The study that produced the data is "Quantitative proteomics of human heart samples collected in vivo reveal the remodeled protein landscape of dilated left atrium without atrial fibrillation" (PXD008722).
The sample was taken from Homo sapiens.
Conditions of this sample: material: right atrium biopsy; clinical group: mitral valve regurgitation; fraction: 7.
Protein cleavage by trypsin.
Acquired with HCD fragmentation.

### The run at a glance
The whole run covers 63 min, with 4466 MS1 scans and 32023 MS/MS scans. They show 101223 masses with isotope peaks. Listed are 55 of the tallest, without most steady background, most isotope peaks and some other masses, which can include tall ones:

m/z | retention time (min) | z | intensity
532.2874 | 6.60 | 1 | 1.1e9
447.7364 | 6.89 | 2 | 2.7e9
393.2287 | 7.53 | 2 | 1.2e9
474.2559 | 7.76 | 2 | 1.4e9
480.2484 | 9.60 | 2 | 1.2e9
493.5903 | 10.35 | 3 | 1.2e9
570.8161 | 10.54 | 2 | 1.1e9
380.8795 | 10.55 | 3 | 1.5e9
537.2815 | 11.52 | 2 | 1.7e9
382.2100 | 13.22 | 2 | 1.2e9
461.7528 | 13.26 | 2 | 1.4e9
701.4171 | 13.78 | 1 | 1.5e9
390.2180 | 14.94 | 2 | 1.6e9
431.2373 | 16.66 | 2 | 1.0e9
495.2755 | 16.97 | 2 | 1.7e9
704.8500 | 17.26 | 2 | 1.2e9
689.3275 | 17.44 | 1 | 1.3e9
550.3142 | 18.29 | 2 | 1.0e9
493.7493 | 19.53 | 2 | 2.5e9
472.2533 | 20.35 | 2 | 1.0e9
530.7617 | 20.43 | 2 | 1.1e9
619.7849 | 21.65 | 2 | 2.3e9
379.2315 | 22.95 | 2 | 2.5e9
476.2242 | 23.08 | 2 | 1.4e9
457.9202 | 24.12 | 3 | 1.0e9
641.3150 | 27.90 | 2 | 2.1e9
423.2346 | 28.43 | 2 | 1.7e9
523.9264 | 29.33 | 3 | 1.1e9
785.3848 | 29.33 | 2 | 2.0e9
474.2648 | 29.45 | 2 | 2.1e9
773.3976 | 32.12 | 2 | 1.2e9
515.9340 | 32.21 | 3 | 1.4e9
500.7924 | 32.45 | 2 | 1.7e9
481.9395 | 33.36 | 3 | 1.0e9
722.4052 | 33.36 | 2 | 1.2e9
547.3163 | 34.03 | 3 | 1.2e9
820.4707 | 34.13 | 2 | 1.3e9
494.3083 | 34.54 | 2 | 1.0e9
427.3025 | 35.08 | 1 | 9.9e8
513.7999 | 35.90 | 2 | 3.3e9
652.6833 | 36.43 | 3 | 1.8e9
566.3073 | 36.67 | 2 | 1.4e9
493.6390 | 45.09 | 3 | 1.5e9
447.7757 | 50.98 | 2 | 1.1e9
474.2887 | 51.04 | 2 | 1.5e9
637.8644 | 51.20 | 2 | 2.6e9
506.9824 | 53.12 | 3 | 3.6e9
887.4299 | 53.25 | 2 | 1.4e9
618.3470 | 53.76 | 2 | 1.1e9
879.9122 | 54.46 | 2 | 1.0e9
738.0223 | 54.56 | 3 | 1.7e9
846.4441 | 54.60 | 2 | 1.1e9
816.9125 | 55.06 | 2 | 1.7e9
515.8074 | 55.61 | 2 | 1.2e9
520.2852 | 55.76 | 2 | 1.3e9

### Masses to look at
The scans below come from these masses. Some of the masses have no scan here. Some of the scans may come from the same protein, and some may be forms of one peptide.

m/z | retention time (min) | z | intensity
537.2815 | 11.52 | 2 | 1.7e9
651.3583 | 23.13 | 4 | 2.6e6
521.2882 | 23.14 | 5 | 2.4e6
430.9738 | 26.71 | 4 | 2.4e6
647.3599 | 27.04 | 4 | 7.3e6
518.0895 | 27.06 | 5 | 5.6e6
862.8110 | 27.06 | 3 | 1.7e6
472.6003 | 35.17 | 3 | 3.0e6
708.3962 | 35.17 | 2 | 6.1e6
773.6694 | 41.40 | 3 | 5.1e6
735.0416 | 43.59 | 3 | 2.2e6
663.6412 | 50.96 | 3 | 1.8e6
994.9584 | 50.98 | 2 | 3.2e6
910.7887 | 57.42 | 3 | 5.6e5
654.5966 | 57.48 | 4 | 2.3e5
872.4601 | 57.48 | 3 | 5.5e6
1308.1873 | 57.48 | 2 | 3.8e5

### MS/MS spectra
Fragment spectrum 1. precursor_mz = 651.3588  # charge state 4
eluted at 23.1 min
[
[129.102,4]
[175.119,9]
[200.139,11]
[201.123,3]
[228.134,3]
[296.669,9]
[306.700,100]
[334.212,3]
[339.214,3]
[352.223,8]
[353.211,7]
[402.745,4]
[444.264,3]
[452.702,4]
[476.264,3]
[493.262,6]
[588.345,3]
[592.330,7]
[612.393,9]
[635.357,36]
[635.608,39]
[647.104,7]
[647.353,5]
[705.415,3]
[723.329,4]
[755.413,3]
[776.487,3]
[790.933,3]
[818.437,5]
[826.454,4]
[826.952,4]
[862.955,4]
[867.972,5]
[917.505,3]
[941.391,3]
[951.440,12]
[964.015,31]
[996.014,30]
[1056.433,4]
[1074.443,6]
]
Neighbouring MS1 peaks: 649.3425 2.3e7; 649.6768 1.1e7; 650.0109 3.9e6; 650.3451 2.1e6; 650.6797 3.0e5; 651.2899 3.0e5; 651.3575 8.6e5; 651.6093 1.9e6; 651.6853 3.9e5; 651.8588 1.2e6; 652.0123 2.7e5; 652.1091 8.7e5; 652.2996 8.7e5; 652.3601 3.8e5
Top candidate: QRAHVIVM(ox)AATNRPNSIDPALRR
Confidence in the match: 0.90
Source protein: Transitional endoplasmic reticulum ATPase (VCP, P55072)
Peaks accounted for:
175.119 → y1
612.393 → y5
306.700 → y5++
755.413 → y13++
790.933 → y14++
826.454 → y15++
493.262 → b4
592.330 → b5
296.669 → b5++
705.415 → b6
353.211 → b6++
402.745 → b7++
476.264 → b8++
996.014 → b18++
635.357 → precursor-CH4SO++++
647.104 → precursor-NH3++++
201.123 → internal SI
635.608 → precursor-CH4SO++++ M+1
647.353 → precursor-NH3++++ M+1
826.952 → y15++ M+1

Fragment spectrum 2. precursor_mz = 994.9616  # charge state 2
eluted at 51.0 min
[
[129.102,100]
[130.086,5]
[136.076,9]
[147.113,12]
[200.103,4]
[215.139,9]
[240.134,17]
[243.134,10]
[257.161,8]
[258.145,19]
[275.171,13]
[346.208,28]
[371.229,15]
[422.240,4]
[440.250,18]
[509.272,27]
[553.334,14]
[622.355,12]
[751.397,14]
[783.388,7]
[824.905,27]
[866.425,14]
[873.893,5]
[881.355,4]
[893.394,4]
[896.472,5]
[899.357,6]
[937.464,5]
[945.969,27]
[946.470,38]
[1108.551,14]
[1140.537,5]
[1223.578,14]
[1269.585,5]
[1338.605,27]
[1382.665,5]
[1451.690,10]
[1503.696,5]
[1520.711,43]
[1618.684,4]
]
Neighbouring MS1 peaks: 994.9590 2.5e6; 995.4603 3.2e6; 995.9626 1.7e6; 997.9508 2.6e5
Top candidate: LEKS(ph)IDDLEDELYAQK
Confidence in the match: 0.99
Source protein: Tropomyosin alpha-1 chain (TPM1, P09493)
Peaks accounted for:
147.113 → y1
275.171 → y2
346.208 → y3
509.272 → y4
622.355 → y5
751.397 → y6
866.425 → y7
1108.551 → y9
1223.578 → y10
1338.605 → y11
1451.690 → y12
1618.684 → y13
873.893 → y14++
243.134 → b2
371.229 → b3
129.102 → y1-H2O
130.086 → y1-NH3
257.161 → y2-H2O
258.145 → y2-NH3
1520.711 → y13-H3PO4
824.905 → y14-H3PO4++
440.250 → b4-H3PO4
553.334 → b5-H3PO4
783.388 → b7-H3PO4
896.472 → b8-H3PO4
1140.537 → b10-H3PO4
1269.585 → b11-H3PO4
1382.665 → b12-H3PO4
215.139 → a2
945.969 → precursor-H3PO4++
200.103 → internal AQ
136.076 → Imm-Y
946.470 → precursor-H3PO4++ M+1

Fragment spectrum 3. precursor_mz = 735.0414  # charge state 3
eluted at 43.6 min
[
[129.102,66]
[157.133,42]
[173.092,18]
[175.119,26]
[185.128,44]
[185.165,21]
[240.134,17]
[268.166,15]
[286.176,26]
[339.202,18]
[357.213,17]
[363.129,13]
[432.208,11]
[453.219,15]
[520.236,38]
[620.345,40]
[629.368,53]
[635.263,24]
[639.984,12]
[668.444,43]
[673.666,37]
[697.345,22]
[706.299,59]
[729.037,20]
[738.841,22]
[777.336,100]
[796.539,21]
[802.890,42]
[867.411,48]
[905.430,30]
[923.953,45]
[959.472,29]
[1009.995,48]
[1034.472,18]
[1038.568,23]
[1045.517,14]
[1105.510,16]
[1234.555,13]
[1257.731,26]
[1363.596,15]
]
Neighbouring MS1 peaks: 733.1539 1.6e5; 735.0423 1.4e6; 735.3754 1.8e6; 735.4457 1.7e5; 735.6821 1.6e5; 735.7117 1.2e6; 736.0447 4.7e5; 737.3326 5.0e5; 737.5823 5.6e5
Top candidate: LATALQ(deam)KLEEAEKAADESER
Confidence in the match: 0.99
Source protein: Tropomyosin alpha-1 chain (TPM1, P09493) (or a close relative)
Peaks accounted for:
175.119 → y1
520.236 → y4
635.263 → y5
706.299 → y6
777.336 → y7
905.430 → y8
453.219 → y8++
1034.472 → y9
1105.510 → y10
1234.555 → y11
1363.596 → y12
738.841 → y13++
802.890 → y14++
867.411 → y15++
923.953 → y16++
959.472 → y17++
639.984 → y17+++
1009.995 → y18++
673.666 → y18+++
1045.517 → y19++
697.345 → y19+++
185.128 → b2
286.176 → b3
357.213 → b4
268.166 → b3-H2O
339.202 → b4-H2O
157.133 → a2
729.037 → precursor-H2O+++
173.092 → internal AT

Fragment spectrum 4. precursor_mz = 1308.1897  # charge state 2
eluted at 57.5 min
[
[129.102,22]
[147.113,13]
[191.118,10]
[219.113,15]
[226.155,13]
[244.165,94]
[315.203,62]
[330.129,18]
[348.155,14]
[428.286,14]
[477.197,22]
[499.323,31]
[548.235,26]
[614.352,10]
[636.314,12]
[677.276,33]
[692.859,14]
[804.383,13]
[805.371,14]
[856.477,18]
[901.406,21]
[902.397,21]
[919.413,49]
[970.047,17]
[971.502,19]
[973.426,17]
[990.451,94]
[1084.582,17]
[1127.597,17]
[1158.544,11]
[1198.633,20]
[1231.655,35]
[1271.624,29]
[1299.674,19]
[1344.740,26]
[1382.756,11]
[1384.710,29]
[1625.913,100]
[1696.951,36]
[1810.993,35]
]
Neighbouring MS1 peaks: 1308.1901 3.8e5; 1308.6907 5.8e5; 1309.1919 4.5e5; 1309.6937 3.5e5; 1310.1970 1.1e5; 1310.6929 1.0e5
Top candidate: AFEEAEKNAPAIIFIDELDAIAPK
Confidence in the match: 0.99
Source protein: Transitional endoplasmic reticulum ATPase (VCP, P55072)
Peaks accounted for:
147.113 → y1
244.165 → y2
315.203 → y3
428.286 → y4
499.323 → y5
614.352 → y6
856.477 → y8
971.502 → y9
1084.582 → y10
1231.655 → y11
1344.740 → y12
1625.913 → y15
1696.951 → y16
1810.993 → y17
970.047 → y18++
219.113 → b2
348.155 → b3
477.197 → b4
548.235 → b5
677.276 → b6
805.371 → b7
919.413 → b8
990.451 → b9
1158.544 → b11
1271.624 → b12
636.314 → b12++
1384.710 → b13
692.859 → b13++
129.102 → y1-H2O
226.155 → y2-H2O
901.406 → b8-H2O
973.426 → b9-NH3
191.118 → a2
1299.674 → precursor-NH3++
330.129 → internal EEA

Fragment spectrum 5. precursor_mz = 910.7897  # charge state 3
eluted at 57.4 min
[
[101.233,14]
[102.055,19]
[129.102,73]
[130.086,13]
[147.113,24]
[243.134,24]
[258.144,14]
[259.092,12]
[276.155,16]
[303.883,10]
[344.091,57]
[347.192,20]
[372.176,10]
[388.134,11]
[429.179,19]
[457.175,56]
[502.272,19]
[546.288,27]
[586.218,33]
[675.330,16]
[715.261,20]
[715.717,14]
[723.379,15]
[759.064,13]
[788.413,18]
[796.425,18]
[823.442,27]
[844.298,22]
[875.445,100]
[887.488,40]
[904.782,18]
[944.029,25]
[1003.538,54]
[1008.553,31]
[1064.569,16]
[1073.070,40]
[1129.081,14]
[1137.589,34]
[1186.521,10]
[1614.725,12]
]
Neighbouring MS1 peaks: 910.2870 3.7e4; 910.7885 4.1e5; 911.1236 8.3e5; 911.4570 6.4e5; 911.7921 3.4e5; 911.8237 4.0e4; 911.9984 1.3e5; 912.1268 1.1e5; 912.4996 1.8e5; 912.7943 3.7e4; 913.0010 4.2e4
Top candidate: C(pyrocam)AELEEELKTVTNNLKSLEAQAEK
Confidence in the match: 0.70
Source protein: Tropomyosin alpha-1 chain (TPM1, P09493), if the peptide is right
Peaks accounted for:
147.113 → y1
276.155 → y2
347.192 → y3
546.288 → y5
675.330 → y6
788.413 → y7
875.445 → y8
1003.538 → y9
502.272 → y9++
723.379 → y13++
823.442 → y15++
887.488 → y16++
944.029 → y17++
1008.553 → y18++
1073.070 → y19++
1137.589 → y20++
796.425 → y21+++
344.091 → b3
457.175 → b4
586.218 → b5
715.261 → b6
844.298 → b7
1186.521 → b10
1614.725 → b14
129.102 → y1-H2O
130.086 → y1-NH3
258.144 → y2-H2O
1064.569 → y19-NH3++
1129.081 → y20-NH3++
429.179 → a4
904.782 → precursor-H2O+++
243.134 → internal EL
259.092 → internal EE
372.176 → internal ELE
388.134 → internal EEE
102.055 → Imm-E

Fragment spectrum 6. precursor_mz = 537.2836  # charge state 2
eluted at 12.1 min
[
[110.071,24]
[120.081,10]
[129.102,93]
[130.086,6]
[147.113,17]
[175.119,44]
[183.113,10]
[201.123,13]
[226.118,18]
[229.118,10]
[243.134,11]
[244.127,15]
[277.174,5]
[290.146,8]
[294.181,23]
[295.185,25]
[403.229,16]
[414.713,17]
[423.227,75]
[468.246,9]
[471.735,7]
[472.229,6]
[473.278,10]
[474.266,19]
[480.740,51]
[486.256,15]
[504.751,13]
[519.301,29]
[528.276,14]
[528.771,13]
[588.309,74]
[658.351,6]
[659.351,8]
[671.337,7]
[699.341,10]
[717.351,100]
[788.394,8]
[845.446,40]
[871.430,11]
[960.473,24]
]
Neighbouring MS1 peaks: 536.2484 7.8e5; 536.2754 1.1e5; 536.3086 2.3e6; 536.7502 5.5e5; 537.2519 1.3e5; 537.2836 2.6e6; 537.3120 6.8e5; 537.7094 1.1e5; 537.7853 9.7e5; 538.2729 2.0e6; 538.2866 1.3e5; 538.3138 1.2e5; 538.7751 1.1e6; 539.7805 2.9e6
Top candidate: LDKENAIDR
Confidence in the match: 0.50
Could also be: LDKENALDR, probability 0.50
I/L variants: identical fragment masses.
Source protein: Tropomyosin alpha-1 chain (TPM1, P09493) (or a close relative)
Peaks accounted for under the best match:
175.119 → y1
290.146 → y2
403.229 → y3
474.266 → y4
588.309 → y5
717.351 → y6
845.446 → y7
423.227 → y7++
960.473 → y8
480.740 → y8++
229.118 → b2
486.256 → b4
671.337 → b6
699.341 → y6-H2O
414.713 → y7-NH3++
471.735 → y8-H2O++
472.229 → y8-NH3++
468.246 → b4-H2O
201.123 → a2
528.276 → precursor-H2O++
528.771 → precursor-NH3++
244.127 → internal DK

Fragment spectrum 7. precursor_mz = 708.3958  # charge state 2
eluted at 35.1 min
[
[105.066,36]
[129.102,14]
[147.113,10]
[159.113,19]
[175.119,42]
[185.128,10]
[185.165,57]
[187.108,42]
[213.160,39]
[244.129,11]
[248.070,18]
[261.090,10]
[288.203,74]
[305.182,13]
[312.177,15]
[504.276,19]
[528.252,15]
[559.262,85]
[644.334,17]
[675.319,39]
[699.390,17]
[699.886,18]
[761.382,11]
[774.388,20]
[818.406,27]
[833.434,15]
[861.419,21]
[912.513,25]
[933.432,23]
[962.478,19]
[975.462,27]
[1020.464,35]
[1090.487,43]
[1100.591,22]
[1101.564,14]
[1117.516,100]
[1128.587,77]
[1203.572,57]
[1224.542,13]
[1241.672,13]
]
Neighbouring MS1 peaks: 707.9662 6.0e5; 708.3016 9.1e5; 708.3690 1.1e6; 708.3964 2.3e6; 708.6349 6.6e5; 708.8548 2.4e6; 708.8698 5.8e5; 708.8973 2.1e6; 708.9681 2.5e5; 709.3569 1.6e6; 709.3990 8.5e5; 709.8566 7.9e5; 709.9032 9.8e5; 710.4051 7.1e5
Top candidate: LAIRESIESEIR
Confidence in the match: 0.99
Source protein: Transitional endoplasmic reticulum ATPase (VCP, P55072)
Peaks accounted for:
175.119 → y1
288.203 → y2
504.276 → y4
833.434 → y7
962.478 → y8
185.128 → b2
912.513 → b8
1128.587 → b10
1241.672 → b11
1100.591 → a10
699.390 → precursor-H2O++
699.886 → precursor-NH3++
Probably co-isolated: IVLDNSVFSEHR, charge 2, m/z 708.37; its peaks: b2 213.160, y2 312.177, y4 528.252, y5 675.319, y6 774.388, y7 861.419, y8 975.462, y9 1090.487, y10 1203.572

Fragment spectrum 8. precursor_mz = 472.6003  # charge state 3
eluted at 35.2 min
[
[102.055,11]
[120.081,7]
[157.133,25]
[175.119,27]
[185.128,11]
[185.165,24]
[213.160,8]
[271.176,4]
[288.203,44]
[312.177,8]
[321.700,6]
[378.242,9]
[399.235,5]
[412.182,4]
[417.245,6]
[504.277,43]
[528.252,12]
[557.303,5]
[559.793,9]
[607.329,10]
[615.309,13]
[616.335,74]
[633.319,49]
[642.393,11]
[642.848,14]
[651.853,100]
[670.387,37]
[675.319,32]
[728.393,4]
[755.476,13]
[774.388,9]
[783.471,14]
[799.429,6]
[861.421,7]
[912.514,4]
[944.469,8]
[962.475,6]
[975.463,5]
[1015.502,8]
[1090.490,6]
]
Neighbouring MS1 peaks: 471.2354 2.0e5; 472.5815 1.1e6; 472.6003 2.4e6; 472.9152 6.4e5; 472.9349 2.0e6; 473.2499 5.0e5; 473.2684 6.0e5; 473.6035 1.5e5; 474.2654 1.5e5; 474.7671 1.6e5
The same neutral mass as scan 7, in a different charge state and at about the same time. The peaks in common include that scan's b2, b8, y1, y2, y4 and y8.
Top candidate: LAIRESIESEIR
Confidence in the match: 0.99
Source protein: Transitional endoplasmic reticulum ATPase (VCP, P55072)
Peaks accounted for:
175.119 → y1
288.203 → y2
417.245 → y3
504.277 → y4
633.319 → y5
962.475 → y8
559.793 → y9++
616.335 → y10++
651.853 → y11++
185.128 → b2
670.387 → b6
783.471 → b7
912.514 → b8
271.176 → y2-NH3
399.235 → y3-H2O
615.309 → y5-H2O
728.393 → y6-H2O
944.469 → y8-H2O
607.329 → y10-H2O++
642.848 → y11-H2O++
157.133 → a2
642.393 → a6
755.476 → a7
102.055 → Imm-E

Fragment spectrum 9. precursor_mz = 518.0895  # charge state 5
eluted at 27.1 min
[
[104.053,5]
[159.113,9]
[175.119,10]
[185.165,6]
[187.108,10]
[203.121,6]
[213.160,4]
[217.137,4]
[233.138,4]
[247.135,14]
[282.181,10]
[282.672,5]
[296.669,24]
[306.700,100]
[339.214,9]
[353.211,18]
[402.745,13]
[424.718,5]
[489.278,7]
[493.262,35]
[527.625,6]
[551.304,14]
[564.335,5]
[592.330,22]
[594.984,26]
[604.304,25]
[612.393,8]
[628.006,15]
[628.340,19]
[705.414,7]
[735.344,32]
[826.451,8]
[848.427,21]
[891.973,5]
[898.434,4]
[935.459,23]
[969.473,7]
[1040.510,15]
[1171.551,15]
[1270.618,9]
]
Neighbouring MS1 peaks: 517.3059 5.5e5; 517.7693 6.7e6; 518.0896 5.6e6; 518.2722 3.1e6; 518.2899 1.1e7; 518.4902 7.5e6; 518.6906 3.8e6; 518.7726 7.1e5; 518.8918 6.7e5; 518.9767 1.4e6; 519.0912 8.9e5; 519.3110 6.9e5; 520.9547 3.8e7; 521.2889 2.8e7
Against scan 1, the neutral mass is about 15.99 Da lighter. Recurring here: that scan's b5++, b6, b6++, b7++, y1, y5, y5++ and y15++.
Top candidate: QRAHVIVMAATNRPNSIDPALRR
Confidence in the match: 0.90
Source protein: Transitional endoplasmic reticulum ATPase (VCP, P55072)
Peaks accounted for:
175.119 → y1
612.393 → y5
306.700 → y5++
527.625 → y14+++
826.451 → y15++
551.304 → y15+++
891.973 → y16++
594.984 → y16+++
628.006 → y17+++
493.262 → b4
247.135 → b4++
592.330 → b5
296.669 → b5++
705.414 → b6
353.211 → b6++
402.745 → b7++
564.335 → a5
185.165 → internal VI-CO
213.160 → internal VI
282.181 → internal PAL
104.053 → Imm-M
628.340 → y17+++ M+1
Probably co-isolated: VSLMDQSVR, charge 2, m/z 517.77; its peaks: b2 187.108, y4 489.278, y5 604.304, y6 735.344, y7 848.427, y8 935.459

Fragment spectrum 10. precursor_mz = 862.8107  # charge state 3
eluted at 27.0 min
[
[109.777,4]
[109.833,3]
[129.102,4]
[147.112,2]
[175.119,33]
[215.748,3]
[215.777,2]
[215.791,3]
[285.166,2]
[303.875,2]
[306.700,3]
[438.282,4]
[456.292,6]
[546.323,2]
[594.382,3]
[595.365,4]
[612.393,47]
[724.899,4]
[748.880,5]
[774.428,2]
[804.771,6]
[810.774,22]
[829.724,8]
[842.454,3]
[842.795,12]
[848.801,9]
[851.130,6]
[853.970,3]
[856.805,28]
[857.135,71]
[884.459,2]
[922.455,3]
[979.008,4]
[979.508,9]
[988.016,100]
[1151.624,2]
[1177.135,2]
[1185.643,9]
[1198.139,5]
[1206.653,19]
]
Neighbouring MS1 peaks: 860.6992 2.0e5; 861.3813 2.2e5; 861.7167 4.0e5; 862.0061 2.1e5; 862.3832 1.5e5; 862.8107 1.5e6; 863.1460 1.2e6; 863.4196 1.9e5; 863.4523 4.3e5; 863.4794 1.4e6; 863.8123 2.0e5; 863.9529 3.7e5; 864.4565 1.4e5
Same neutral mass as scan 9, in a different charge state and at about the same time. Recurring here: that scan's y1, y5 and y5++.
Top candidate: QRAHVIVMAATNRPNSIDPALRR
Confidence in the match: 0.60
Source protein: Transitional endoplasmic reticulum ATPase (VCP, P55072), if the peptide is right
Peaks accounted for:
175.119 → y1
612.393 → y5
306.700 → y5++
1151.624 → y21++
285.166 → b2
724.899 → b13++
988.016 → b18++
1206.653 → b22++
595.365 → y5-NH3
979.008 → b18-H2O++
979.508 → b18-NH3++
1198.139 → b22-NH3++
856.805 → precursor-H2O+++
857.135 → precursor-NH3+++
438.282 → internal PALR

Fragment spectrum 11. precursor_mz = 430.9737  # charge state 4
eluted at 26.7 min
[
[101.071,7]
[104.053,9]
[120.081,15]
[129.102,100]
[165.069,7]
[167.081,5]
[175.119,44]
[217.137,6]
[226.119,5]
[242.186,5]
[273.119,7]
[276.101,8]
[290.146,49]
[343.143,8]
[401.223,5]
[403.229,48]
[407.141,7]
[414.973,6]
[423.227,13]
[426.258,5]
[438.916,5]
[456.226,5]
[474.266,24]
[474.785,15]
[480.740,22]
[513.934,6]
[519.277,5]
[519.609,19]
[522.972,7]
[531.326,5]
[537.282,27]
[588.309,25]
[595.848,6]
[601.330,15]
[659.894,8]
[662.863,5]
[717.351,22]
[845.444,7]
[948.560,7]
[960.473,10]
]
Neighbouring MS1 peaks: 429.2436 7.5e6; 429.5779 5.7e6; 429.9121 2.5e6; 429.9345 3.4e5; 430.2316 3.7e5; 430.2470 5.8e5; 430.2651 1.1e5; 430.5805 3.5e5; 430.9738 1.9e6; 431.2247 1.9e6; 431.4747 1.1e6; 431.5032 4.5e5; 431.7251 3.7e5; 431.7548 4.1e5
Top candidate: M(ox)QMLKLDKENAIDR
Confidence in the match: 0.50
Could also be: M(ox)QMLKLDKENALDR, probability 0.50
I/L variants: identical fragment masses.
Source protein: Tropomyosin alpha-1 chain (TPM1, P09493) (or a close relative)
Peaks accounted for under the best match:
175.119 → y1
290.146 → y2
403.229 → y3
474.266 → y4
588.309 → y5
717.351 → y6
845.444 → y7
423.227 → y7++
960.473 → y8
480.740 → y8++
537.282 → y9++
601.330 → y10++
401.223 → y10+++
438.916 → y11+++
276.101 → b2
407.141 → b3
273.119 → y2-NH3
343.143 → b3-CH4SO
456.226 → b4-CH4SO
414.973 → precursor-CH4SO++++
242.186 → internal LK
101.071 → Imm-Q
104.053 → Imm-M

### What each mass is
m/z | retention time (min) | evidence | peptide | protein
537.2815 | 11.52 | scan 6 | LDKENAIDR (I or L uncertain) | TPM1 (or a close relative)
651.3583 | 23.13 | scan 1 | QRAHVIVM(ox)AATNRPNSIDPALRR | VCP
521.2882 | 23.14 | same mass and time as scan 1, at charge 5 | QRAHVIVM(ox)AATNRPNSIDPALRR | VCP
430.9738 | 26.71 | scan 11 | M(ox)QMLKLDKENAIDR (I or L uncertain) | TPM1 (or a close relative)
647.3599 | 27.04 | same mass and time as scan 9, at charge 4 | QRAHVIVMAATNRPNSIDPALRR | VCP
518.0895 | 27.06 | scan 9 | QRAHVIVMAATNRPNSIDPALRR | VCP
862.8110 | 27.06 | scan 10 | QRAHVIVMAATNRPNSIDPALRR (uncertain) | VCP, if the peptide is right
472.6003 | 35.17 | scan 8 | LAIRESIESEIR | VCP
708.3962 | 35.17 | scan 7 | LAIRESIESEIR | VCP
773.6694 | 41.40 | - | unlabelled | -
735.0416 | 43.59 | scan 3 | LATALQ(deam)KLEEAEKAADESER | TPM1 (or a close relative)
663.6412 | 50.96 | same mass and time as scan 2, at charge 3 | LEKS(ph)IDDLEDELYAQK | TPM1
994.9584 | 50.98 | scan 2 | LEKS(ph)IDDLEDELYAQK | TPM1
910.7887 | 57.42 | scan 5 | C(pyrocam)AELEEELKTVTNNLKSLEAQAEK (uncertain) | TPM1, if the peptide is right
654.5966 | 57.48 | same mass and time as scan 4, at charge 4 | AFEEAEKNAPAIIFIDELDAIAPK | VCP
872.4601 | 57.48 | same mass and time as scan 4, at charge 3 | AFEEAEKNAPAIIFIDELDAIAPK | VCP
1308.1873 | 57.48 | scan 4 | AFEEAEKNAPAIIFIDELDAIAPK | VCP

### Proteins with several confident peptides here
- Scans 1, 4, 7, 8 and 9: 3 peptides of Transitional endoplasmic reticulum ATPase (VCP, P55072). These scans cover residues 289-312, 337-359 and 697-708 of its 806 residues. Scan 10 may belong here too.
- Scans 2, 3, 6 and 11: 4 peptides of Tropomyosin alpha-1 chain (TPM1, P09493). These scans cover residues 8-21, 106-125 and 249-264 of its 284 residues. 3 of the peptides could also come from a close relative. Scan 5 may belong here too.